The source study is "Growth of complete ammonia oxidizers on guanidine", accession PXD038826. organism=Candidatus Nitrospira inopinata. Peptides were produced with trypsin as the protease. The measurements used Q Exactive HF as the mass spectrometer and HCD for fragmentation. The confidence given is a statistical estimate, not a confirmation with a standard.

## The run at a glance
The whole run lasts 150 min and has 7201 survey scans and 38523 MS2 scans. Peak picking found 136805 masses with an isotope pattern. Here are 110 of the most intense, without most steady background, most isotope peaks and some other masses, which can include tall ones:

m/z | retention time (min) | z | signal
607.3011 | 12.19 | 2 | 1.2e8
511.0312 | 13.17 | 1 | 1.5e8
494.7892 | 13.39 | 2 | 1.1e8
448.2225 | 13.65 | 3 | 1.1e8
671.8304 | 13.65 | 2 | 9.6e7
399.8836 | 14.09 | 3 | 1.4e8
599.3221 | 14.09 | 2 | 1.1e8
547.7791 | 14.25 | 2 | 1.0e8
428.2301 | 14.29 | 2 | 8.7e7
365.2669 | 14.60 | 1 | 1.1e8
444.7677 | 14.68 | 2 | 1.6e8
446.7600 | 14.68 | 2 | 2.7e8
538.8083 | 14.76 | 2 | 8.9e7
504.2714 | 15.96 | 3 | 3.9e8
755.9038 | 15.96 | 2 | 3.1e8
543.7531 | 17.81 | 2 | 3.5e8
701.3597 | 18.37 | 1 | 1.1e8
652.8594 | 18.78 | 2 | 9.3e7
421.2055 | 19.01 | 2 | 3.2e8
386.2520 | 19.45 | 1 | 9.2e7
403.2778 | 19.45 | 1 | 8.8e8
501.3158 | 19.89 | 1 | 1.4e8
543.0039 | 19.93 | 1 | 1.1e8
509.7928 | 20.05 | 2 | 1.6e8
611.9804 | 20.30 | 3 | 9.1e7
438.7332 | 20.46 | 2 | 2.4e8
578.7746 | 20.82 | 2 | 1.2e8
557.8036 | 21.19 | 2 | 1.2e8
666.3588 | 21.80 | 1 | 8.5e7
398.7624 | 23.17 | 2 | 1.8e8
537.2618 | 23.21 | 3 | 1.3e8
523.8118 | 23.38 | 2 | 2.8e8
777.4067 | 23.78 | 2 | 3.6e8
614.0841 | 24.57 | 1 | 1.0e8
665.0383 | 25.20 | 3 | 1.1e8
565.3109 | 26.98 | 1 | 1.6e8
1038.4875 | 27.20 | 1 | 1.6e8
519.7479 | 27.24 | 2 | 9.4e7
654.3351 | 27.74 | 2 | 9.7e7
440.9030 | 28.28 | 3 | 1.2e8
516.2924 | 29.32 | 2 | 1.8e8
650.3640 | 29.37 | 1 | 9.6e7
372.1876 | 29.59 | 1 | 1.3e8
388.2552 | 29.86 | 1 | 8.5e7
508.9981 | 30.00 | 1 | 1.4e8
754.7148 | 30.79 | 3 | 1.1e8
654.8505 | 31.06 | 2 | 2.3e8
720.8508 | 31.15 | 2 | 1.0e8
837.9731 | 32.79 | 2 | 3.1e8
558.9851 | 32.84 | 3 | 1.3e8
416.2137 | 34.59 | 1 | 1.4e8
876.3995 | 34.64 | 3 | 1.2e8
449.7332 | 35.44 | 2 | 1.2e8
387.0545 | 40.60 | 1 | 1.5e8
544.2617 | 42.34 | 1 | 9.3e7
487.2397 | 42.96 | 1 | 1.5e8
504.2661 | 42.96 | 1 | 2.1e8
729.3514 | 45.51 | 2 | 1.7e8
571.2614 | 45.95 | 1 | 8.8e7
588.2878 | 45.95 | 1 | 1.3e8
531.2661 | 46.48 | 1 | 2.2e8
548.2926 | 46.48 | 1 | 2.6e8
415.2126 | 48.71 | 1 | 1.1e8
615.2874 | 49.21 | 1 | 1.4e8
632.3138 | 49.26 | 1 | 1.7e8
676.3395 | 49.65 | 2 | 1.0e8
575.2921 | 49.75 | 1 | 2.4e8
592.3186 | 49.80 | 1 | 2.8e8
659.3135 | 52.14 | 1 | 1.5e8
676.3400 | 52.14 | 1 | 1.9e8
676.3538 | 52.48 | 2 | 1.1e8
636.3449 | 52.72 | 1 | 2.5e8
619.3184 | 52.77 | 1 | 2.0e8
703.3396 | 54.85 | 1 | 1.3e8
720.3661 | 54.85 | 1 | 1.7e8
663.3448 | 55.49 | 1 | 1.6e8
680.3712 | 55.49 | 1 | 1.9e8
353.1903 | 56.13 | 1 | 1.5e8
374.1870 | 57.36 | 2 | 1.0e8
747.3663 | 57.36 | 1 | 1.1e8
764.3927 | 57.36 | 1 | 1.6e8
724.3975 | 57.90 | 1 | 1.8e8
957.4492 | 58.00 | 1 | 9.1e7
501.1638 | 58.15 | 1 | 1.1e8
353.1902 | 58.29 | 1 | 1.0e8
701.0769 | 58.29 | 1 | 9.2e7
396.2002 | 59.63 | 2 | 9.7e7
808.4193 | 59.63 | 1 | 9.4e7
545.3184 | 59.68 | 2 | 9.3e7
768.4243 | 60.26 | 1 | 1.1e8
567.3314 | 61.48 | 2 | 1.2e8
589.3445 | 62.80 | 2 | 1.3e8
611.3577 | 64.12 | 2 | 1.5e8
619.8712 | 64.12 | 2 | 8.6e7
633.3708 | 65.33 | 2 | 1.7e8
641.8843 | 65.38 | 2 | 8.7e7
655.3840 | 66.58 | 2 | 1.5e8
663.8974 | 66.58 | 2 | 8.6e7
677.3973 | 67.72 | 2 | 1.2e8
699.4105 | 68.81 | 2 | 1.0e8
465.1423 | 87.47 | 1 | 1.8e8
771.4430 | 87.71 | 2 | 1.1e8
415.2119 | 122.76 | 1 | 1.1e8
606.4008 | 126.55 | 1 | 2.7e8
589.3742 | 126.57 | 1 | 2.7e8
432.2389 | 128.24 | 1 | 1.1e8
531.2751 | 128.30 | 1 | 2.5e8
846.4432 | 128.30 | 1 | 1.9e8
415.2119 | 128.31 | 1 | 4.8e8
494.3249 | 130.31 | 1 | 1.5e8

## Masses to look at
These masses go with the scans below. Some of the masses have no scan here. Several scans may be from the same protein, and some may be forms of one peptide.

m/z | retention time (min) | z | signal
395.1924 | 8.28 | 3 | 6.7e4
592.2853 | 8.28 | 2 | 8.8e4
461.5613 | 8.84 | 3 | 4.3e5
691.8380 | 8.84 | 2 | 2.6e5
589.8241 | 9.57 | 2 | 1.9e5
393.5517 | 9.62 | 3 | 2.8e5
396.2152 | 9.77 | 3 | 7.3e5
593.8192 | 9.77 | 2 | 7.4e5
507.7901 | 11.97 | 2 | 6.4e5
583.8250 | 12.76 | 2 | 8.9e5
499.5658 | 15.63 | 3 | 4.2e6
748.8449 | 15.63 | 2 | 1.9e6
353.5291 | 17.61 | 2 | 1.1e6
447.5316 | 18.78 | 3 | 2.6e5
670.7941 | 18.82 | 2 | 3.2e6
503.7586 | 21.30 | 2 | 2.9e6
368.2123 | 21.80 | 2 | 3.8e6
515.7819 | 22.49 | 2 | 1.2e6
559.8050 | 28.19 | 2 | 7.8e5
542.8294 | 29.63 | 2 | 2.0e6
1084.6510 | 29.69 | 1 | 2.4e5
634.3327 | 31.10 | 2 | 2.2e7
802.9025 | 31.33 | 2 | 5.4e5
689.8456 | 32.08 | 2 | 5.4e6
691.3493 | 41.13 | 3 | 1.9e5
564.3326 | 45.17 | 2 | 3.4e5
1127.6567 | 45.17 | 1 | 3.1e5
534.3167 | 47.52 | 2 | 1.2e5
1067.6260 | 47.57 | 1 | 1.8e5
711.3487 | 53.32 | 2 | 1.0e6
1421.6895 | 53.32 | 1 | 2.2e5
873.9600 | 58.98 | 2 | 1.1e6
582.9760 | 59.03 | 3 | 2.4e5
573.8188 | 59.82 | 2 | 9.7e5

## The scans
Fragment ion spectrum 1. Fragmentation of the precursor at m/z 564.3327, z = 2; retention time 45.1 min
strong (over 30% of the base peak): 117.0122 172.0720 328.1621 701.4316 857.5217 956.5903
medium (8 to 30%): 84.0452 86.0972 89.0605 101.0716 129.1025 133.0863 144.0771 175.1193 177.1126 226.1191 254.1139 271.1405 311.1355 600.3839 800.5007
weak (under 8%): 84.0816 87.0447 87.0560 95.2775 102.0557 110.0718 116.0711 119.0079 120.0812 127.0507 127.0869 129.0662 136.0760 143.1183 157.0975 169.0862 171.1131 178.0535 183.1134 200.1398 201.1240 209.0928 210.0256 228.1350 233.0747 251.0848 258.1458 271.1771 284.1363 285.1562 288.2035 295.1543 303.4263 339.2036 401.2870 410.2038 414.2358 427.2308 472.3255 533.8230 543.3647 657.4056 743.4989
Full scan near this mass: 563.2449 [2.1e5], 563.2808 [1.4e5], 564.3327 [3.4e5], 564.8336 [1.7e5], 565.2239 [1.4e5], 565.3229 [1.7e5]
Leading candidate: (carb)-QVGVTGAALLR
Estimated confidence: fairly high
Protein: Small ribosomal subunit protein uS4 (rpsD, A0A0S4KTV4, Candidatus Nitrospira)
Marked peaks: imm. Q-NH3 = 84.0452 | imm. L/I = 86.0972 | imm. Q = 101.0716 | int GA = 129.0662 | int VG-CO = 129.1025 | a1+ = 144.0771 | int VG = 157.0975 | b1+ = 172.0720 | y1+ = 175.1193 | int VT-H2O = 183.1134 | int VT = 201.1240 | b2-NH3+ = 254.1139 | int GVT = 258.1458 | b2+ = 271.1405 | y2-NH3+ = 271.1771 | y2+ = 288.2035 | b3-NH3+ = 311.1355 | b3+ = 328.1621 | y3+ = 401.2870 | b4-NH3+ = 410.2038 | b4+ = 427.2308 | y4+ = 472.3255 | y5+ = 543.3647 | y6+ = 600.3839 | y7+ = 701.4316 | y8+ = 800.5007 | y9+ = 857.5217 | y10+ = 956.5903

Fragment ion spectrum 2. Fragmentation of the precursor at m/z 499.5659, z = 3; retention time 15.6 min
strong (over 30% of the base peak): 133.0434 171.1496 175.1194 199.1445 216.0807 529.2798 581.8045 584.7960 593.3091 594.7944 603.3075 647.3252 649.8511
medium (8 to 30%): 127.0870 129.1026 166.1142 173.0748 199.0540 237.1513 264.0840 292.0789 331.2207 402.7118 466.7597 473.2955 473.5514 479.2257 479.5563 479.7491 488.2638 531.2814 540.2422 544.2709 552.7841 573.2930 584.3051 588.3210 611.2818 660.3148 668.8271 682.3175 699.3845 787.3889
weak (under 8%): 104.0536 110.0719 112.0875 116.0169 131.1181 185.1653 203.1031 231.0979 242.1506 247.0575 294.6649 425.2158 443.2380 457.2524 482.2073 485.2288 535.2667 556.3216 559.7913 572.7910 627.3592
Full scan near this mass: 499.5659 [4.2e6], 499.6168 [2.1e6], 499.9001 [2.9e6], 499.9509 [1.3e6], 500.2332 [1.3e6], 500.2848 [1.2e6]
Leading candidate: C(cam)MTEK(carb)C(cam)AIERR
Estimated confidence: fairly high
Protein: Small ribosomal subunit protein uS4 (rpsD, A0A0S4KTV4, Candidatus Nitrospira)
Marked peaks: imm. M = 104.0536 | imm. R-NH3 = 112.0875 | a1+ = 133.0434 | y2++ = 166.1142 | y1+ = 175.1194 | a2+ = 264.0840 | b2+ = 292.0789 | y2+ = 331.2207 | y6++ = 402.7118 | y3-NH3+ = 443.2380 | y7-NH3++ = 479.7491 | y7++ = 488.2638 | y8-NH3++ = 544.2709 | y8++ = 552.7841 | y4-NH3+ = 556.3216 | y9-NH3++ = 594.7944 | y9++ = 603.3075 | y5-NH3+ = 627.3592 | y10-NH3++ = 660.3148 | y10++ = 668.8271 | y6-NH3+ = 787.3889

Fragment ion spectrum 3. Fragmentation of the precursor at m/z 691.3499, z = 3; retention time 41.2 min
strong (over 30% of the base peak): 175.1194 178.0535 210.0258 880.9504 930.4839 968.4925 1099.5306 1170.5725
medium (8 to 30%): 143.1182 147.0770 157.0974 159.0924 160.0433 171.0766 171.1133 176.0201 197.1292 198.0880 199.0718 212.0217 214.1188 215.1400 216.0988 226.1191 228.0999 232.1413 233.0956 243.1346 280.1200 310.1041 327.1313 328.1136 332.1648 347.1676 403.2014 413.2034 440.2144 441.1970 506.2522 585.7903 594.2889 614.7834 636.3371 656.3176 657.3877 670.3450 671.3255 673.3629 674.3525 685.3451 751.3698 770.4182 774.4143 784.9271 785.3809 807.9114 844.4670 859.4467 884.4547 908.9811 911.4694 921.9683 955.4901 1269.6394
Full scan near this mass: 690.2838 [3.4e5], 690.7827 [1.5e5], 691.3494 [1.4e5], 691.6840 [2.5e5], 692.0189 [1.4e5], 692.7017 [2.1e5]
Leading candidate: QSEILTMVAMGHTNREIAA
Estimated confidence: high
Protein: HTH luxR-type domain-containing protein (NITINOP_2762, A0A0S4KYT6, Candidatus Nitrospira)
Marked peaks: b2-H2O+ = 198.0880 | b2-NH3+ = 199.0718 | b2+ = 216.0988 | b3-H2O+ = 327.1313 | b3-NH3+ = 328.1136 | int TMV = 332.1648 | int TMVA = 403.2014 | b4-H2O+ = 440.2144 | b4-NH3+ = 441.1970 | y11++ = 585.7903 | y6+ = 673.3629 | precursor-H2O+++ = 685.3451 | y14++ = 751.3698 | y7+ = 774.4143 | b7-H2O+ = 785.3809 | y15++ = 807.9114 | b8-H2O+ = 884.4547 | y8+ = 911.4694 | b9-H2O+ = 955.4901 | y9+ = 968.4925 | y10+ = 1099.5306 | y11+ = 1170.5725 | y12+ = 1269.6394

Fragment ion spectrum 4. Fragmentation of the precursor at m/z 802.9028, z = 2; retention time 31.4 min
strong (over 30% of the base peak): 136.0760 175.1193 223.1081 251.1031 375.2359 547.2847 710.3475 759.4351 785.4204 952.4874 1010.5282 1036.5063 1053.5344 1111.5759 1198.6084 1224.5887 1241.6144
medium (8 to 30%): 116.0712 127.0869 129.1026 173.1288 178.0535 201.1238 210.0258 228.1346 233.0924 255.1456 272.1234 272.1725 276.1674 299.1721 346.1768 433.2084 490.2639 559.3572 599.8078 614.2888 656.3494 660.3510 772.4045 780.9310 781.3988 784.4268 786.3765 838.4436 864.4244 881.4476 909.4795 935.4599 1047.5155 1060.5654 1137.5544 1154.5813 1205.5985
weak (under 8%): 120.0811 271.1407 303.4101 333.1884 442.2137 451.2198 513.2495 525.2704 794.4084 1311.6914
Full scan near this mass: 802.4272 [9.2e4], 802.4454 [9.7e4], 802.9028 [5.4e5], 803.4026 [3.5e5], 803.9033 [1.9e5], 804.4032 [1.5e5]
Leading candidate: YSISTTAK(carb)YGDVTR
Estimated confidence: fairly high
Protein: Ketol-acid reductoisomerase (NADP(+)) (ilvC, A0A0S4KL46, Candidatus Nitrospira)
Marked peaks: imm. Y = 136.0760 | int SI-CO = 173.1288 | y1+ = 175.1193 | int SI = 201.1238 | a2+ = 223.1081 | b2-H2O+ = 233.0924 | b2+ = 251.1031 | int GDV = 272.1234 | y2+ = 276.1674 | b3-H2O+ = 346.1768 | y3+ = 375.2359 | b4-H2O+ = 433.2084 | b4+ = 451.2198 | y4+ = 490.2639 | y5+ = 547.2847 | y6+ = 710.3475 | y7-NH3+ = 864.4244 | y7+ = 881.4476 | y8-NH3+ = 935.4599 | y8+ = 952.4874 | y9-NH3+ = 1036.5063 | y9+ = 1053.5344 | y10-NH3+ = 1137.5544 | y10+ = 1154.5813 | y11-NH3+ = 1224.5887 | y11+ = 1241.6144

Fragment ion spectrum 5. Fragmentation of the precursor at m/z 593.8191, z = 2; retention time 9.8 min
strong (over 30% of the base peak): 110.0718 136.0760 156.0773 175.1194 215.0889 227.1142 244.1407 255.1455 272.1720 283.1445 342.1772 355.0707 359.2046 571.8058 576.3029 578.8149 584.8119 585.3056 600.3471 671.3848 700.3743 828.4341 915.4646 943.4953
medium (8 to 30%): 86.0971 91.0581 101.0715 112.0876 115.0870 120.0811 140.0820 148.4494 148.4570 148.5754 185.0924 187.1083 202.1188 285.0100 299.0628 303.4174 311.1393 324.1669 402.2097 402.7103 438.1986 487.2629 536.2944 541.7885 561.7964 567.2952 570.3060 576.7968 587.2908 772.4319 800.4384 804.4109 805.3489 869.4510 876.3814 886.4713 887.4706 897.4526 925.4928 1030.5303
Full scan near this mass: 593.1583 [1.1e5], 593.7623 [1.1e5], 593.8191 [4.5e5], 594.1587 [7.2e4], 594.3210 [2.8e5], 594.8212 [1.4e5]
Leading candidate: SRGNTALQSPR
Estimated confidence: high
Protein: HTH luxR-type domain-containing protein (NITINOP_2762, A0A0S4KYT6, Candidatus Nitrospira)
Marked peaks: imm. L/I = 86.0971 | imm. Q = 101.0715 | imm. R-NH3 = 112.0876 | y1+ = 175.1194 | int SP = 185.0924 | b2-NH3+ = 227.1142 | b2+ = 244.1407 | y2-NH3+ = 255.1455 | y2+ = 272.1720 | y3-NH3+ = 342.1772 | y3+ = 359.2046 | y4+ = 487.2629 | y10-NH3++ = 541.7885 | precursor-H2O++ = 584.8119 | precursor-NH3++ = 585.3056 | b6+ = 587.2908 | y5+ = 600.3471 | y6+ = 671.3848 | b7+ = 700.3743 | y7+ = 772.4319 | a8+ = 800.4384 | b8+ = 828.4341 | y8-NH3+ = 869.4510 | y8+ = 886.4713 | a9+ = 887.4706 | b9-H2O+ = 897.4526 | b9+ = 915.4646 | y9-H2O+ = 925.4928 | y9+ = 943.4953

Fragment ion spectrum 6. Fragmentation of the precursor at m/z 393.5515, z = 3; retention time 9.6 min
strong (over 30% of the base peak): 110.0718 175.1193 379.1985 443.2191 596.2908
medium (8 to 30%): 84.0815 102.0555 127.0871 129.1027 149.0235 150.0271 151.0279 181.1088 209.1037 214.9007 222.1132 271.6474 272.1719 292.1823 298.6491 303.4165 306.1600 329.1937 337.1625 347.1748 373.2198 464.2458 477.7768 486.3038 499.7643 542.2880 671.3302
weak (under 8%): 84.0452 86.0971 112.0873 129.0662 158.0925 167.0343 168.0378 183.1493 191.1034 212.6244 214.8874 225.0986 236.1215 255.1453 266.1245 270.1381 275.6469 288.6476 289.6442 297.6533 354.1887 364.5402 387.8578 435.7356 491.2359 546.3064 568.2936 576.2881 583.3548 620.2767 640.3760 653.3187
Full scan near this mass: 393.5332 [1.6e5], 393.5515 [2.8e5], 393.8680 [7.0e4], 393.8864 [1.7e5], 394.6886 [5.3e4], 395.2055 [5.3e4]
Leading candidate: SHRASGPLTPR
Estimated confidence: high
Protein: HTH luxR-type domain-containing protein (NITINOP_2762, A0A0S4KYT6, Candidatus Nitrospira)
Marked peaks: imm. L/I = 86.0971 | imm. H = 110.0718 | imm. R-NH3 = 112.0873 | y1-NH3+ = 158.0925 | y1+ = 175.1193 | b3++ = 191.1034 | b2+ = 225.0986 | y2-NH3+ = 255.1453 | b5++ = 270.1381 | y2+ = 272.1719 | b6-H2O++ = 289.6442 | y5++ = 292.1823 | b6++ = 298.6491 | b7++ = 347.1748 | y10+++ = 364.5402 | y3+ = 373.2198 | y9++ = 477.7768 | y4+ = 486.3038 | y10++ = 546.3064 | a6+ = 568.2936 | y5+ = 583.3548 | b6+ = 596.2908 | y6+ = 640.3760

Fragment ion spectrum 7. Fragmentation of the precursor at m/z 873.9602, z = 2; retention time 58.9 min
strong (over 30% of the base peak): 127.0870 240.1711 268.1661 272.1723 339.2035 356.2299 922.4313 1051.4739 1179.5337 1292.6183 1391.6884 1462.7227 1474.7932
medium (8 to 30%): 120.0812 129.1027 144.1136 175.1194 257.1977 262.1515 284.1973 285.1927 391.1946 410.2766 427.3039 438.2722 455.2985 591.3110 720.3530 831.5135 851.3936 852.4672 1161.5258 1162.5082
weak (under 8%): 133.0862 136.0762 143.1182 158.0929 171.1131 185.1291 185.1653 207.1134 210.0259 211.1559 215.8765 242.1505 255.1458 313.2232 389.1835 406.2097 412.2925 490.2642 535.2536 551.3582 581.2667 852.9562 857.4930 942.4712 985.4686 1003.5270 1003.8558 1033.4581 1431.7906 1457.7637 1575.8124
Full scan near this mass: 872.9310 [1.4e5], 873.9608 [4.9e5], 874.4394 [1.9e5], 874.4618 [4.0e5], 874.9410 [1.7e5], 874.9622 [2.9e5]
Leading candidate: K(carb)LAVIQEAMETVESR
Estimated confidence: fairly high
Protein: Small ribosomal subunit protein uS4 (rpsD, A0A0S4KTV4, Candidatus Nitrospira)
Marked peaks: int AV-CO = 143.1182 | a1+ = 144.1136 | y1-NH3+ = 158.0929 | int AV = 171.1131 | y1+ = 175.1194 | int LA = 185.1291 | int IQ = 242.1505 | a2+ = 257.1977 | y2+ = 262.1515 | b2-NH3+ = 268.1661 | int LAV = 284.1973 | b2+ = 285.1927 | b3-NH3+ = 339.2035 | b3+ = 356.2299 | y3+ = 391.1946 | a4+ = 427.3039 | b4-NH3+ = 438.2722 | b4+ = 455.2985 | y4+ = 490.2642 | b5-NH3+ = 551.3582 | y10-H2O++ = 581.2667 | y5+ = 591.3110 | y6+ = 720.3530 | y7+ = 851.3936 | y8+ = 922.4313 | y9-H2O+ = 1033.4581 | y9+ = 1051.4739 | y10-H2O+ = 1161.5258 | y10-NH3+ = 1162.5082 | y10+ = 1179.5337 | y11+ = 1292.6183 | y12+ = 1391.6884 | y13+ = 1462.7227 | y14+ = 1575.8124

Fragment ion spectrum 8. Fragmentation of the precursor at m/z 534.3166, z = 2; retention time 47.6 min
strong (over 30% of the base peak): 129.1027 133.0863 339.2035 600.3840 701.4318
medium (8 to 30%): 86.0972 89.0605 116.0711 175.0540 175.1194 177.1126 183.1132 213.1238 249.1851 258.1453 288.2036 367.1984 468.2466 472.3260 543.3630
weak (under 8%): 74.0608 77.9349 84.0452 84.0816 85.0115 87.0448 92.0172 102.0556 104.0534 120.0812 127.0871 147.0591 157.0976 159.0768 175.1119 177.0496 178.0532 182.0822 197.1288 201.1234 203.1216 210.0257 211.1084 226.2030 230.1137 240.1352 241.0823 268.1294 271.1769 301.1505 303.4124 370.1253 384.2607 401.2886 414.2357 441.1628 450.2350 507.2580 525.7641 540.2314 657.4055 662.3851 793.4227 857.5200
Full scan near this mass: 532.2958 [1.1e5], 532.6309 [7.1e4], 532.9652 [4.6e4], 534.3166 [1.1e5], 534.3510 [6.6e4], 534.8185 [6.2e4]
Compared with scan 1, this peptide measures about 60.03 Da lighter. Shared peaks include that scan's y1+, y2+, y3+, y4+, y5+, y6+, y7+ and y9+. Moved by the same mass: that scan's b2+ to 211.1084, b3+ to 268.1294, b4+ to 367.1984.
Leading candidate: (pyro)-QVGVTGAALLR
Estimated confidence: high
Protein: Small ribosomal subunit protein uS4 (rpsD, A0A0S4KTV4, Candidatus Nitrospira)
Marked peaks: imm. T = 74.0608 | a1+ = 84.0452 | imm. L/I = 86.0972 | int VG-CO = 129.1027 | int VG = 157.0976 | int TG = 159.0768 | y1+ = 175.1194 | a2+ = 183.1132 | int VT = 201.1234 | b2+ = 211.1084 | int TGA = 230.1137 | a3+ = 240.1352 | int GVT = 258.1453 | b3+ = 268.1294 | y2-NH3+ = 271.1769 | y2+ = 288.2036 | int TGAA = 301.1505 | a4+ = 339.2035 | b4+ = 367.1984 | y3-NH3+ = 384.2607 | y3+ = 401.2886 | b5-H2O+ = 450.2350 | b5+ = 468.2466 | y4+ = 472.3260 | b6-H2O+ = 507.2580 | y5+ = 543.3630 | y6+ = 600.3840 | y7+ = 701.4318 | y9+ = 857.5200

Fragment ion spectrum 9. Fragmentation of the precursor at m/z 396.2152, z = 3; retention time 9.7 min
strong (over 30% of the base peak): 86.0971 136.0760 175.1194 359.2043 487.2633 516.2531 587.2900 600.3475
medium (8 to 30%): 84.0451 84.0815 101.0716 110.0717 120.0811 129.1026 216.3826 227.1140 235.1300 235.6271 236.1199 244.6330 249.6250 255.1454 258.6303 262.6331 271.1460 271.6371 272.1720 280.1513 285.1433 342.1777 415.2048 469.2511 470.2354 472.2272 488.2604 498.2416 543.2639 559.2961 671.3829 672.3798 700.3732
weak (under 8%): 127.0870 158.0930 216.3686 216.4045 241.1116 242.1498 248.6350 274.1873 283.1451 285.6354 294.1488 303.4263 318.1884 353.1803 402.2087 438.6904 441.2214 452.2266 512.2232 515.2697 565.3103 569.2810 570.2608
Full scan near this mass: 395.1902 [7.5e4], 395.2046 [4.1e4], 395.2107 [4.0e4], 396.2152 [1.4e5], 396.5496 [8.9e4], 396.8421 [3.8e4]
The same neutral mass as scan 5, in a different charge state and at about the same time. Shared peaks include scan 5's b6+, b7+, y1+, y2+, y3+, y4+, y5+ and y6+.
Leading candidate: SRGNTALQSPR
Estimated confidence: high
Protein: HTH luxR-type domain-containing protein (NITINOP_2762, A0A0S4KYT6, Candidatus Nitrospira)
Marked peaks: imm. Q-NH3 = 84.0451 | imm. L/I = 86.0971 | imm. Q = 101.0716 | y1-NH3+ = 158.0930 | y1+ = 175.1194 | b2-NH3+ = 227.1140 | y4-H2O++ = 235.1300 | int LQ = 242.1498 | b5-H2O++ = 249.6250 | y2-NH3+ = 255.1454 | b5++ = 258.6303 | y2+ = 272.1720 | b6-H2O++ = 285.1433 | b6-NH3++ = 285.6354 | b6++ = 294.1488 | y3-NH3+ = 342.1777 | y3+ = 359.2043 | b4+ = 415.2048 | y4-H2O+ = 469.2511 | y4-NH3+ = 470.2354 | y4+ = 487.2633 | a5+ = 488.2604 | b5-H2O+ = 498.2416 | b5+ = 516.2531 | a6+ = 559.2961 | b6-H2O+ = 569.2810 | b6-NH3+ = 570.2608 | b6+ = 587.2900 | y5+ = 600.3475 | y6+ = 671.3829 | a7+ = 672.3798 | b7+ = 700.3732

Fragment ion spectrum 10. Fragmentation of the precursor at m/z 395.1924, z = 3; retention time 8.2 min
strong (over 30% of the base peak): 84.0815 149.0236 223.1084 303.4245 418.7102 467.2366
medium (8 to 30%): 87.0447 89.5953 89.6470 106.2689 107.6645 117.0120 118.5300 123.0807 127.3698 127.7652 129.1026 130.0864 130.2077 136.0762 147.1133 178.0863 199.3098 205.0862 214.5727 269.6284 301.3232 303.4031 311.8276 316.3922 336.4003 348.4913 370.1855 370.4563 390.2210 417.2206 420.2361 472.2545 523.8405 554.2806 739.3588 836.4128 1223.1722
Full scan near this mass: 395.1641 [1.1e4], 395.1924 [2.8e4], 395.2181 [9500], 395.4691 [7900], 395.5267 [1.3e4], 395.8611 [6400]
Leading candidate: SYPPGQHGQGR
Estimated confidence: high
Protein: Small ribosomal subunit protein uS4 (rpsD, A0A0S4KTV4, Candidatus Nitrospira)
Marked peaks: imm. Y = 136.0762 | a2+ = 223.1084 | y9+++ = 311.8276 | y7++ = 370.1855 | y4+ = 417.2206 | y8++ = 418.7102 | y9++ = 467.2366 | y5+ = 554.2806 | y7+ = 739.3588 | y8+ = 836.4128

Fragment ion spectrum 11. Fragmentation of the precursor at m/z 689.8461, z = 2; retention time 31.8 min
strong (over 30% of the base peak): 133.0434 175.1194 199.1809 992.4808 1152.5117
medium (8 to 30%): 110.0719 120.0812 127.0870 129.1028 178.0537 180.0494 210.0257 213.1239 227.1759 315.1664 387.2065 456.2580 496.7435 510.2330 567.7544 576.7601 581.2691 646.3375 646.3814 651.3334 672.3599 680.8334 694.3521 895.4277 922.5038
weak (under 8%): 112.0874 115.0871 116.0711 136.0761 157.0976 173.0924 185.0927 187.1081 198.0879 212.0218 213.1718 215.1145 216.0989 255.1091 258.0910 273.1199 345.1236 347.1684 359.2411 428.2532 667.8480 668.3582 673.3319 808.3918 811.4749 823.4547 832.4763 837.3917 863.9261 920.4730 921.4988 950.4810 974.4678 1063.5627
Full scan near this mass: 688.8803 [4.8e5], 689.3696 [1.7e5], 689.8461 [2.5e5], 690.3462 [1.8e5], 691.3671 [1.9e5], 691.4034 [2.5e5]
Leading candidate: LIC(cam)PSNLAYGDR
Estimated confidence: high
Protein: Peptidyl-prolyl cis-trans isomerase (fkpA, A0A0S4L1D4, Candidatus Nitrospira)
Marked peaks: imm. R-NH3 = 112.0874 | imm. C(cam) = 133.0434 | imm. Y = 136.0761 | int PS-CO = 157.0976 | y1+ = 175.1194 | int PS = 185.0927 | a2+ = 199.1809 | b2+ = 227.1759 | int C(cam)P = 258.0910 | y2-NH3+ = 273.1199 | int SNL = 315.1664 | int C(cam)PS = 345.1236 | y3+ = 347.1684 | b3+ = 387.2065 | y9++ = 496.7435 | y4+ = 510.2330 | y10-H2O++ = 567.7544 | y10++ = 576.7601 | y5+ = 581.2691 | precursor-H2O++ = 680.8334 | y6+ = 694.3521 | y7+ = 808.3918 | y8+ = 895.4277 | y9-H2O+ = 974.4678 | y9+ = 992.4808 | y10+ = 1152.5117

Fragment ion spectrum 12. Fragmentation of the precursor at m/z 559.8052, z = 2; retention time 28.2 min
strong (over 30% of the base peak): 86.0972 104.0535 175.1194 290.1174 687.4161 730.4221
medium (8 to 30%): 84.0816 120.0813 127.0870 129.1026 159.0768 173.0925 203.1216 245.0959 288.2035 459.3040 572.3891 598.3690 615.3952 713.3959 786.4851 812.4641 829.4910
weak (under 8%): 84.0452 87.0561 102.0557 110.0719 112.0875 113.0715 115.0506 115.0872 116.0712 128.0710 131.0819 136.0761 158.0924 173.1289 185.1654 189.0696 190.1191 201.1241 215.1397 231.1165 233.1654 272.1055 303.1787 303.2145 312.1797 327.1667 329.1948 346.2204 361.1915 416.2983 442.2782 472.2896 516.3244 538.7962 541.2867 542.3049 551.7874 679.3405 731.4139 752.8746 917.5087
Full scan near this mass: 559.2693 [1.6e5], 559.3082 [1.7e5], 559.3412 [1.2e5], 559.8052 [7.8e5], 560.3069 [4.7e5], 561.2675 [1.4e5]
Leading candidate: TGMVDGVLK(carb)R
Estimated confidence: fairly high
Protein: Peptidyl-prolyl cis-trans isomerase (fkpA, A0A0S4L1D4, Candidatus Nitrospira)
Marked peaks: imm. L/I = 86.0972 | imm. M = 104.0535 | imm. R-NH3 = 112.0875 | a2+ = 131.0819 | y1-NH3+ = 158.0924 | b2+ = 159.0768 | y1+ = 175.1194 | int GM = 189.0696 | int MV-CO = 203.1216 | int MV = 231.1165 | b3-H2O+ = 272.1055 | b3+ = 290.1174 | y2-NH3+ = 329.1948 | y2+ = 346.2204 | y3-NH3+ = 442.2782 | y3+ = 459.3040 | y5-NH3+ = 598.3690 | y5+ = 615.3952 | y6-NH3+ = 713.3959 | y6+ = 730.4221 | y7-NH3+ = 812.4641 | y7+ = 829.4910

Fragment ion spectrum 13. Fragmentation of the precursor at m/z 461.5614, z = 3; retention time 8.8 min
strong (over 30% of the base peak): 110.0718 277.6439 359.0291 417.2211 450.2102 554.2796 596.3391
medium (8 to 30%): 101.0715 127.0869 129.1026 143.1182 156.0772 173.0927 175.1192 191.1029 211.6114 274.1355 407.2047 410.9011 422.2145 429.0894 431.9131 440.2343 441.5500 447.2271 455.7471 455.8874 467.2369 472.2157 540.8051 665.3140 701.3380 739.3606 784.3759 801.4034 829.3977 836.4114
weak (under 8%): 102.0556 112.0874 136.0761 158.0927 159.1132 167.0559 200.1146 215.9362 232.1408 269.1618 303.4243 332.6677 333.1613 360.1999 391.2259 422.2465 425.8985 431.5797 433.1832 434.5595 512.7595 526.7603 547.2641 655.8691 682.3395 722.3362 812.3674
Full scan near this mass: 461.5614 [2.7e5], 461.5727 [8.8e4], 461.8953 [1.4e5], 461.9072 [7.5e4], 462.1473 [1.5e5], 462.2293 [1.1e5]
Against scan 10, this peptide measures about 199.11 Da heavier. Shared peaks include scan 10's y4+, y5+, y7+, y8+ and y9++.
Leading candidate: (carb)-RSYPPGQHGQGR
Estimated confidence: fairly high
Protein: Small ribosomal subunit protein uS4 (rpsD, A0A0S4KTV4, Candidatus Nitrospira)
Marked peaks: imm. Q = 101.0715 | imm. H = 110.0718 | imm. R-NH3 = 112.0874 | imm. Y = 136.0761 | y1-NH3+ = 158.0927 | y1+ = 175.1192 | b1+ = 200.1146 | y2+ = 232.1408 | b4++ = 274.1355 | y5++ = 277.6439 | y6-NH3++ = 333.1613 | y3+ = 360.1999 | y4+ = 417.2211 | a3+ = 422.2145 | b3-NH3+ = 433.1832 | b3+ = 450.2102 | precursor-NH3+++ = 455.8874 | y9++ = 467.2369 | b4+ = 547.2641 | y5+ = 554.2796 | y6-NH3+ = 665.3140 | y6+ = 682.3395 | b6+ = 701.3380 | y7-NH3+ = 722.3362 | y7+ = 739.3606 | a7+ = 801.4034 | b7-NH3+ = 812.3674 | b7+ = 829.3977 | y8+ = 836.4114

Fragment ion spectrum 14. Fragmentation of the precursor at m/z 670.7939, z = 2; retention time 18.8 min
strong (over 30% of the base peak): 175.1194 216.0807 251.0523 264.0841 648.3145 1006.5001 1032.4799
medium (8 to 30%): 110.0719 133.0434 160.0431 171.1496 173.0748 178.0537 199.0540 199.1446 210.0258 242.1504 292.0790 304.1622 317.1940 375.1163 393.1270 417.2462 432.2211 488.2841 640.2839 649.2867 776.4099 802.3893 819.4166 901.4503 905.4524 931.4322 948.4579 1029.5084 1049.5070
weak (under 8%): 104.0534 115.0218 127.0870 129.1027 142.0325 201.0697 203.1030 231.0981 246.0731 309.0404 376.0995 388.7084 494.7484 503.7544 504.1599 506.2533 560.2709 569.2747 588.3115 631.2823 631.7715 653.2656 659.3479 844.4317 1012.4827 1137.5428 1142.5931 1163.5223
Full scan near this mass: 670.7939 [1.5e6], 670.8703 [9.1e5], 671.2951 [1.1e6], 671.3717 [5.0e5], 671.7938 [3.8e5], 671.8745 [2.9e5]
Leading candidate: C(cam)MTEK(carb)C(cam)AIER
Estimated confidence: fairly high
Protein: Small ribosomal subunit protein uS4 (rpsD, A0A0S4KTV4, Candidatus Nitrospira)
Marked peaks: imm. M = 104.0534 | a1+ = 133.0434 | y1+ = 175.1194 | a2+ = 264.0841 | b2+ = 292.0790 | y2+ = 304.1622 | b3-H2O+ = 375.1163 | b3+ = 393.1270 | y3+ = 417.2462 | y4+ = 488.2841 | b4-H2O+ = 504.1599 | y5-NH3+ = 631.2823 | y5+ = 648.3145 | y6-NH3+ = 802.3893 | y6+ = 819.4166 | y7-NH3+ = 931.4322 | y7+ = 948.4579 | y8-NH3+ = 1032.4799 | y8+ = 1049.5070 | y9-NH3+ = 1163.5223

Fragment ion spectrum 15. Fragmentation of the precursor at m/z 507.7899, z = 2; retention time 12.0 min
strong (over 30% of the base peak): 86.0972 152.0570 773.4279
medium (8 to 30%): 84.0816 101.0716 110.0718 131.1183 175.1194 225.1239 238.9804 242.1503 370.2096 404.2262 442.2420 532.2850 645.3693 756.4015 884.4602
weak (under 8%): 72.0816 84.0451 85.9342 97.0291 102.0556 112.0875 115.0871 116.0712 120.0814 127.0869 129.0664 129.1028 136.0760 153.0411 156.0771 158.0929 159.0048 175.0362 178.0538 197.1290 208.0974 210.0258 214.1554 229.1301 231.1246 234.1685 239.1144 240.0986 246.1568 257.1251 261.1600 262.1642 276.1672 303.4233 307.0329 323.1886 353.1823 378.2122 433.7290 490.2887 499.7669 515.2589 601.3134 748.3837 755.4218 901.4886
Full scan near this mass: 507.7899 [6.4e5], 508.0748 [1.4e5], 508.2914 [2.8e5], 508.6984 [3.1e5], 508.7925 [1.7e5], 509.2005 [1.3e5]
Leading candidate: IQQLQQTR
Estimated confidence: high
Protein: Peptidyl-prolyl cis-trans isomerase (fkpA, A0A0S4L1D4, Candidatus Nitrospira)
Marked peaks: imm. Q-NH3 = 84.0451 | imm. L/I = 86.0972 | imm. Q = 101.0716 | imm. R-NH3 = 112.0875 | y1-NH3+ = 158.0929 | y1+ = 175.1194 | a2+ = 214.1554 | b2-NH3+ = 225.1239 | int QQ-CO = 229.1301 | b2+ = 242.1503 | int QQ = 257.1251 | y2+ = 276.1672 | y5++ = 323.1886 | b3-NH3+ = 353.1823 | b3+ = 370.2096 | y6-H2O++ = 378.2122 | y3+ = 404.2262 | y7-H2O++ = 442.2420 | y4-NH3+ = 515.2589 | y4+ = 532.2850 | y5+ = 645.3693 | y6-H2O+ = 755.4218 | y6-NH3+ = 756.4015 | y6+ = 773.4279 | y7-NH3+ = 884.4602 | y7+ = 901.4886

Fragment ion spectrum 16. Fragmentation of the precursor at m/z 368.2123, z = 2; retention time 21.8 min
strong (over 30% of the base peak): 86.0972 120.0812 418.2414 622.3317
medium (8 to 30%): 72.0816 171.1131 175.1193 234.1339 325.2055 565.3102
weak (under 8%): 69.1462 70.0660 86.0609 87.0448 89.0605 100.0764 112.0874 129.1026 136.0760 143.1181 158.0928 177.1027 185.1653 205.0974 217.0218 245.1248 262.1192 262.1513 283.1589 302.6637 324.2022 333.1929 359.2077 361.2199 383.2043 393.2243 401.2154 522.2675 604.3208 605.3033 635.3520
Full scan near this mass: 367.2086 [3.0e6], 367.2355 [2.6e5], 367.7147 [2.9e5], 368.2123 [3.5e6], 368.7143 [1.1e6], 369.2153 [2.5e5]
Leading candidate: LGFGVSR
Estimated confidence: high
Protein: Small ribosomal subunit protein uS4 (rpsD, A0A0S4KTV4, Candidatus Nitrospira)
Marked peaks: imm. V = 72.0816 | imm. L/I = 86.0972 | imm. R-NH3 = 112.0874 | imm. F = 120.0812 | a2+ = 143.1181 | y1-NH3+ = 158.0928 | b2+ = 171.1131 | y1+ = 175.1193 | int GF-CO = 177.1027 | int GF = 205.0974 | y2-NH3+ = 245.1248 | int GFG = 262.1192 | y2+ = 262.1513 | y5++ = 283.1589 | y6-H2O++ = 302.6637 | precursor-H2O++ = 359.2077 | y3+ = 361.2199 | y4-NH3+ = 401.2154 | y4+ = 418.2414 | y5+ = 565.3102 | y6-H2O+ = 604.3208 | y6-NH3+ = 605.3033 | y6+ = 622.3317

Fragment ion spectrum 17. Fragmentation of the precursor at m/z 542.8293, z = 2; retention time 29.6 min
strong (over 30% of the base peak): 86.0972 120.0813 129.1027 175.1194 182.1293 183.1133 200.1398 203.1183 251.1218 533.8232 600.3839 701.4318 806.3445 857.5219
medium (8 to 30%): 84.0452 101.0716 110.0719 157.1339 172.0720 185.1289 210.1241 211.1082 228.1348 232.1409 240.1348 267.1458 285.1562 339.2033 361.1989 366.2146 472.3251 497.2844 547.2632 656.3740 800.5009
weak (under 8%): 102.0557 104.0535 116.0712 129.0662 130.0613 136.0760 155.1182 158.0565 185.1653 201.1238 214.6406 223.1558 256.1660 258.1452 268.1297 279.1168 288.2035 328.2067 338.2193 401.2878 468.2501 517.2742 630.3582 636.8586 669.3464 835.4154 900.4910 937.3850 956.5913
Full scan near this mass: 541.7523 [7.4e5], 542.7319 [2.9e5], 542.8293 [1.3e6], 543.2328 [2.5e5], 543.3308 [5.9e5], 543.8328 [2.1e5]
Compared with scan 8, this peptide measures about 17.03 Da heavier. Shared peaks include that scan's y1+, y2+, y3+, y4+, y6+, y7+ and y9+. Moved by the same mass: that scan's b2+ to 228.1348, b3+ to 285.1562.
Leading candidate: QVGVTGAALLR
Estimated confidence: high
Protein: Small ribosomal subunit protein uS4 (rpsD, A0A0S4KTV4, Candidatus Nitrospira)
Marked peaks: imm. Q-NH3 = 84.0452 | imm. L/I = 86.0972 | a1+ = 101.0716 | int GA = 129.0662 | int AL-CO = 157.1339 | y1+ = 175.1194 | int VT-H2O = 183.1133 | int AL = 185.1289 | a2+ = 200.1398 | int VT = 201.1238 | b2-H2O+ = 210.1241 | b2-NH3+ = 211.1082 | b2+ = 228.1348 | int GVT-H2O = 240.1348 | int VGV = 256.1660 | int GVT = 258.1452 | b3-H2O+ = 267.1458 | b3-NH3+ = 268.1297 | b3+ = 285.1562 | y2+ = 288.2035 | b4-H2O+ = 366.2146 | y3+ = 401.2878 | b5-NH3+ = 468.2501 | y4+ = 472.3251 | precursor-H2O++ = 533.8232 | y6+ = 600.3839 | y7+ = 701.4318 | y8+ = 800.5009 | y9+ = 857.5219 | y10+ = 956.5913

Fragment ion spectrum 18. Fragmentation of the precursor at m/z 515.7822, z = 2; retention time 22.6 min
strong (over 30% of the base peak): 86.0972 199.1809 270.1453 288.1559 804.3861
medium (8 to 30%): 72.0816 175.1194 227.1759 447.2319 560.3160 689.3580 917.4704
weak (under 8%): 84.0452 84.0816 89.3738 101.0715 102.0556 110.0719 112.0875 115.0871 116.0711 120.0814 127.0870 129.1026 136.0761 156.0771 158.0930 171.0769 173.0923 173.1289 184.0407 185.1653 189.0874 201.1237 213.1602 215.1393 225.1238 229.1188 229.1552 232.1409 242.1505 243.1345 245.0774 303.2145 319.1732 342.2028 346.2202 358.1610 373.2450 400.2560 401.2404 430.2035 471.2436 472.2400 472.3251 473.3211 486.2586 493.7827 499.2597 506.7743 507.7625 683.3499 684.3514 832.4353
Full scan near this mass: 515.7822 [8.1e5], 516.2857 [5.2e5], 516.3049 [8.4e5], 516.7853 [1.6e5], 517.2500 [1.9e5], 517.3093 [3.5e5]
Leading candidate: ILDEIQSGR
Estimated confidence: high
Protein: Ketol-acid reductoisomerase (NADP(+)) (ilvC, A0A0S4KL46, Candidatus Nitrospira)
Marked peaks: imm. E-H2O = 84.0452 | imm. L/I = 86.0972 | imm. Q = 101.0715 | imm. E = 102.0556 | imm. R-NH3 = 112.0875 | y1-NH3+ = 158.0930 | y1+ = 175.1194 | a2+ = 199.1809 | int LD-CO = 201.1237 | int EI-CO = 215.1393 | int EI-H2O = 225.1238 | b2+ = 227.1759 | int LD = 229.1188 | y2+ = 232.1409 | int IQ = 242.1505 | int EI = 243.1345 | int DE = 245.0774 | y3+ = 319.1732 | b3+ = 342.2028 | int LDE = 358.1610 | y4-NH3+ = 430.2035 | y4+ = 447.2319 | b4+ = 471.2436 | precursor-H2O++ = 506.7743 | y5+ = 560.3160 | y6+ = 689.3580 | y7+ = 804.3861 | y8+ = 917.4704

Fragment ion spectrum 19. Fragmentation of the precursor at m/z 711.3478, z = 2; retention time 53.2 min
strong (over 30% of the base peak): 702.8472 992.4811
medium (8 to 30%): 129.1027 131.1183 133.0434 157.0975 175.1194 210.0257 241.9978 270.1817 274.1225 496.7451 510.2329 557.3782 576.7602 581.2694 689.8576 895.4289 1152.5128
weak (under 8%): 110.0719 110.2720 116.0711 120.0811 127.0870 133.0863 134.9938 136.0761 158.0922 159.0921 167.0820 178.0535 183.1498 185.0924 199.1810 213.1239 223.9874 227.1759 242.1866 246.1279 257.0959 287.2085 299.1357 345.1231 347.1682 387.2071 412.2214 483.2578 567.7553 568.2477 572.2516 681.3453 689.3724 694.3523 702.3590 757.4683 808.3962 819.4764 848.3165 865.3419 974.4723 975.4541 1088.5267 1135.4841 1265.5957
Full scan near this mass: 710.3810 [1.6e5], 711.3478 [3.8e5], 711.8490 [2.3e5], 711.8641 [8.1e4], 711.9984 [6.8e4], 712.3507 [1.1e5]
Relative to scan 11, this peptide measures about 43.00 Da heavier. Recurring here: that scan's y5+, y6+, y7+, y8+, y9+, y9++, y10+ and y10++. Moved by the same mass: that scan's b2+ to 270.1817.
Leading candidate: (carb)-LIC(cam)PSNLAYGDR
Estimated confidence: fairly high
Protein: Peptidyl-prolyl cis-trans isomerase (fkpA, A0A0S4L1D4, Candidatus Nitrospira)
Marked peaks: a1+ = 129.1027 | imm. C(cam) = 133.0434 | imm. Y = 136.0761 | b1+ = 157.0975 | y1-NH3+ = 158.0922 | int PS-H2O = 167.0820 | y1+ = 175.1194 | int PS = 185.0924 | a2+ = 242.1866 | int IC(cam)-CO = 246.1279 | b2+ = 270.1817 | int IC(cam) = 274.1225 | int PSN = 299.1357 | int C(cam)PS = 345.1231 | y3+ = 347.1682 | int PSNL = 412.2214 | int PSNLA = 483.2578 | y9++ = 496.7451 | y4+ = 510.2329 | y10-H2O++ = 567.7553 | y10-NH3++ = 568.2477 | y10++ = 576.7602 | y5+ = 581.2694 | y6+ = 694.3523 | y7+ = 808.3962 | y8+ = 895.4289 | y9-H2O+ = 974.4723 | y9-NH3+ = 975.4541 | y9+ = 992.4811 | y10-NH3+ = 1135.4841 | y10+ = 1152.5128 | y11+ = 1265.5957

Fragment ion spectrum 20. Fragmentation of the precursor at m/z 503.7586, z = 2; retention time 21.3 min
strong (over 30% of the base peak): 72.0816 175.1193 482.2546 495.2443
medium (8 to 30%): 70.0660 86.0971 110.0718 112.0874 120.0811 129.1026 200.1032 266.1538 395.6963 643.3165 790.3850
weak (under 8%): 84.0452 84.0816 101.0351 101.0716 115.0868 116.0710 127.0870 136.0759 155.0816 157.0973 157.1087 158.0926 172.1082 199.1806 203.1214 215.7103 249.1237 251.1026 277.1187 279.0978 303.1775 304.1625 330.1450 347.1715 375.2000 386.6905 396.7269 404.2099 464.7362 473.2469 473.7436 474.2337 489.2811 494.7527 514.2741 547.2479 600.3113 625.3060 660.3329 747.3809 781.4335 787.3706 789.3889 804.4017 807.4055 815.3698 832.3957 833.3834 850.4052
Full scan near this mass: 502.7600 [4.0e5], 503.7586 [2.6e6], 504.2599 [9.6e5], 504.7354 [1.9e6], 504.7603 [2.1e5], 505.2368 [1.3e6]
Leading candidate: (carb)-GVFERAER
Estimated confidence: fairly high
Protein: Small ribosomal subunit protein uS4 (rpsD, A0A0S4KTV4, Candidatus Nitrospira)
Marked peaks: imm. V = 72.0816 | imm. E-H2O = 84.0452 | b1+ = 101.0351 | imm. R-NH3 = 112.0874 | imm. F = 120.0811 | y1-H2O+ = 157.1087 | y1-NH3+ = 158.0926 | a2+ = 172.1082 | y1+ = 175.1193 | b2+ = 200.1032 | int FE-CO = 249.1237 | y4++ = 266.1538 | int FE = 277.1187 | y2+ = 304.1625 | b3+ = 347.1715 | y3+ = 375.2000 | y6-NH3++ = 395.6963 | y6++ = 404.2099 | precursor-H2O++ = 494.7527 | precursor-NH3++ = 495.2443 | y4-NH3+ = 514.2741 | y5-NH3+ = 643.3165 | y6-NH3+ = 790.3850 | a7+ = 804.4017 | y6+ = 807.4055 | b7-NH3+ = 815.3698 | b7+ = 832.3957

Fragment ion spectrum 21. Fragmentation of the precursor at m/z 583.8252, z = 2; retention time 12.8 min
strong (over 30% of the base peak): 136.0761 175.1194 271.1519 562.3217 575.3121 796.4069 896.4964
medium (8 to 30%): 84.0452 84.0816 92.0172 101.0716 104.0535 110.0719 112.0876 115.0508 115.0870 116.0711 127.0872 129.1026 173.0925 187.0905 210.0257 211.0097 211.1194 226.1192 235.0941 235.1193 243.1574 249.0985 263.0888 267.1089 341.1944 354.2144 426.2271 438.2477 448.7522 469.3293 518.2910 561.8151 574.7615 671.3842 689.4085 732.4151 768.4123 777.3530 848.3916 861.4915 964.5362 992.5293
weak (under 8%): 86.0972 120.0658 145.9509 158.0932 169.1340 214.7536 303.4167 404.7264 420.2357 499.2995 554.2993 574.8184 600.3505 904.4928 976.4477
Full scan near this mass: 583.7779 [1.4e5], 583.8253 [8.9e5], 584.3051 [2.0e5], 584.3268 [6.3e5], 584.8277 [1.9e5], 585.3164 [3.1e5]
Leading candidate: (carb)-ARPQATGAPVR
Estimated confidence: medium
Protein: Putative Fe-S oxidoreductase (NITINOP_0533, A0A0S4KND8, Candidatus Nitrospira), if the peptide is right
Marked peaks: imm. Q-NH3 = 84.0452 | imm. Q = 101.0716 | imm. R-NH3 = 112.0876 | b1+ = 115.0508 | y1-NH3+ = 158.0932 | y1+ = 175.1194 | int GAP = 226.1192 | a2+ = 243.1574 | b2+ = 271.1519 | y3-NH3+ = 354.2144 | y9++ = 448.7522 | y5+ = 499.2995 | y10-NH3++ = 518.2910 | precursor-H2O++ = 574.8184 | precursor-NH3++ = 575.3121 | y6+ = 600.3505 | y7+ = 671.3842 | a8+ = 768.4123 | b8+ = 796.4069 | y9+ = 896.4964 | a10+ = 964.5362 | b10+ = 992.5293

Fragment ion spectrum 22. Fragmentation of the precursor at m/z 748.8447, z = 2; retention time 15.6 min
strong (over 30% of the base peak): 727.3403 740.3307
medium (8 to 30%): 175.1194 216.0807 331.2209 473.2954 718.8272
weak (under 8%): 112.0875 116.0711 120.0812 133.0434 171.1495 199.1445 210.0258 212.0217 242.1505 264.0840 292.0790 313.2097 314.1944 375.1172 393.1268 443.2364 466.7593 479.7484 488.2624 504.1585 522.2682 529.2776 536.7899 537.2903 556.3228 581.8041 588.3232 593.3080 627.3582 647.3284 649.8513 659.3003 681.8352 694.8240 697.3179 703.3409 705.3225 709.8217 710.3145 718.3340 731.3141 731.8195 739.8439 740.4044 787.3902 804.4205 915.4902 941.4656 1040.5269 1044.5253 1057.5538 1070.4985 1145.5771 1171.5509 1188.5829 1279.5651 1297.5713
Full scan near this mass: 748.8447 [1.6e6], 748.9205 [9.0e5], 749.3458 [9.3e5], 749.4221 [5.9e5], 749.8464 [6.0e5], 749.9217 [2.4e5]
Same neutral mass as scan 2, at another charge and at about the same time. Recurring here: that scan's b2+, y1+, y2+ and y7++.
Leading candidate: C(cam)MTEK(carb)C(cam)AIERR
Estimated confidence: medium
Other contenders: (carb)-C(cam)MTEKC(cam)AIERR (very low)
Protein: Small ribosomal subunit protein uS4 (rpsD, A0A0S4KTV4, Candidatus Nitrospira)
Marked peaks, assuming the first: imm. R-NH3 = 112.0875 | a1+ = 133.0434 | y1+ = 175.1194 | a2+ = 264.0840 | b2+ = 292.0790 | y2-H2O+ = 313.2097 | y2-NH3+ = 314.1944 | y2+ = 331.2209 | b3-H2O+ = 375.1172 | b3+ = 393.1268 | y3-NH3+ = 443.2364 | y7-NH3++ = 479.7484 | y7++ = 488.2624 | b4-H2O+ = 504.1585 | y4-NH3+ = 556.3228 | y5-NH3+ = 627.3582 | precursor-H2O++ = 739.8439 | precursor-NH3++ = 740.3307 | y6-NH3+ = 787.3902 | y6+ = 804.4205 | y9-NH3+ = 1188.5829

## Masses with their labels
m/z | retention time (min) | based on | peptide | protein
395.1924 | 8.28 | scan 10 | SYPPGQHGQGR | rpsD
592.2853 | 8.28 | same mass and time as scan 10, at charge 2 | SYPPGQHGQGR | rpsD
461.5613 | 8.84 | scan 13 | (carb)-RSYPPGQHGQGR | rpsD
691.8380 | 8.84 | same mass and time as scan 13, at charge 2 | (carb)-RSYPPGQHGQGR | rpsD
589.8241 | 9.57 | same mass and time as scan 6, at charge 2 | SHRASGPLTPR | HTH luxR-type domain-containing protein (A0A0S4KYT6)
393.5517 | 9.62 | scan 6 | SHRASGPLTPR | HTH luxR-type domain-containing protein (A0A0S4KYT6)
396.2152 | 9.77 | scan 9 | SRGNTALQSPR | HTH luxR-type domain-containing protein (A0A0S4KYT6)
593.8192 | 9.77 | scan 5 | SRGNTALQSPR | HTH luxR-type domain-containing protein (A0A0S4KYT6)
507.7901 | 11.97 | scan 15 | IQQLQQTR | fkpA
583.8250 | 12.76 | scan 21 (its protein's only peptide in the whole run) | (carb)-ARPQATGAPVR (uncertain) | Putative Fe-S oxidoreductase (A0A0S4KND8), if the peptide is right (rests on one peptide)
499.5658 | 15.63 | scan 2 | C(cam)MTEK(carb)C(cam)AIERR | rpsD
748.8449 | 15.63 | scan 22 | C(cam)MTEK(carb)C(cam)AIERR (site uncertain) | rpsD
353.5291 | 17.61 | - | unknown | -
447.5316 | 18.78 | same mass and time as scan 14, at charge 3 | C(cam)MTEK(carb)C(cam)AIER | rpsD
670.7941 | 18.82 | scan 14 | C(cam)MTEK(carb)C(cam)AIER | rpsD
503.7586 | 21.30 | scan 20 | (carb)-GVFERAER | rpsD
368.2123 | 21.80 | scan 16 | LGFGVSR | rpsD
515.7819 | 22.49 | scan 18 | ILDEIQSGR | ilvC
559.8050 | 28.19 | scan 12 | TGMVDGVLK(carb)R | fkpA
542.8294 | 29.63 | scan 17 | QVGVTGAALLR | rpsD
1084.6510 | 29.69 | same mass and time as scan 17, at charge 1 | QVGVTGAALLR | rpsD
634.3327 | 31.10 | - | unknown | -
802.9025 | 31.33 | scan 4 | YSISTTAK(carb)YGDVTR | ilvC
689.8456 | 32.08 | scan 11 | LIC(cam)PSNLAYGDR | fkpA
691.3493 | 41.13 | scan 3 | QSEILTMVAMGHTNREIAA | HTH luxR-type domain-containing protein (A0A0S4KYT6)
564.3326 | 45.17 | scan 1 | (carb)-QVGVTGAALLR | rpsD
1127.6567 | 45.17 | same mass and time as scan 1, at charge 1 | (carb)-QVGVTGAALLR | rpsD
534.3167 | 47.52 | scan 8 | (pyro)-QVGVTGAALLR | rpsD
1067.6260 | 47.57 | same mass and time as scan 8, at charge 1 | (pyro)-QVGVTGAALLR | rpsD
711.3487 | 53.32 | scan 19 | (carb)-LIC(cam)PSNLAYGDR | fkpA
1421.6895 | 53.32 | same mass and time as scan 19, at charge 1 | (carb)-LIC(cam)PSNLAYGDR | fkpA
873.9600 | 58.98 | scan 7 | K(carb)LAVIQEAMETVESR | rpsD
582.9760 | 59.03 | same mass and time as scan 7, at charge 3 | K(carb)LAVIQEAMETVESR | rpsD
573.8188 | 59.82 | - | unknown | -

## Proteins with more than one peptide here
- Scans 1, 2, 7, 8, 10, 13, 14, 16, 17, 20 and 22: 8 peptides of Small ribosomal subunit protein uS4 (rpsD, A0A0S4KTV4, Candidatus Nitrospira). These scans cover residues 26-47, 76-94, 107-113 and 153-167 of its 208 residues.
- Scans 3, 5, 6 and 9: 3 peptides of HTH luxR-type domain-containing protein (NITINOP_2762, A0A0S4KYT6, Candidatus Nitrospira). These scans cover residues 3-13 and 17-46 of its 90 residues.
- Scans 4 and 18: 2 peptides of Ketol-acid reductoisomerase (NADP(+)) (ilvC, A0A0S4KL46, Candidatus Nitrospira). These scans cover residues 247-260 and 276-284 of its 337 residues.
- Scans 11, 12, 15 and 19: 3 peptides of Peptidyl-prolyl cis-trans isomerase (fkpA, A0A0S4L1D4, Candidatus Nitrospira). These scans cover residues 60-69, 82-89 and 190-201 of its 225 residues.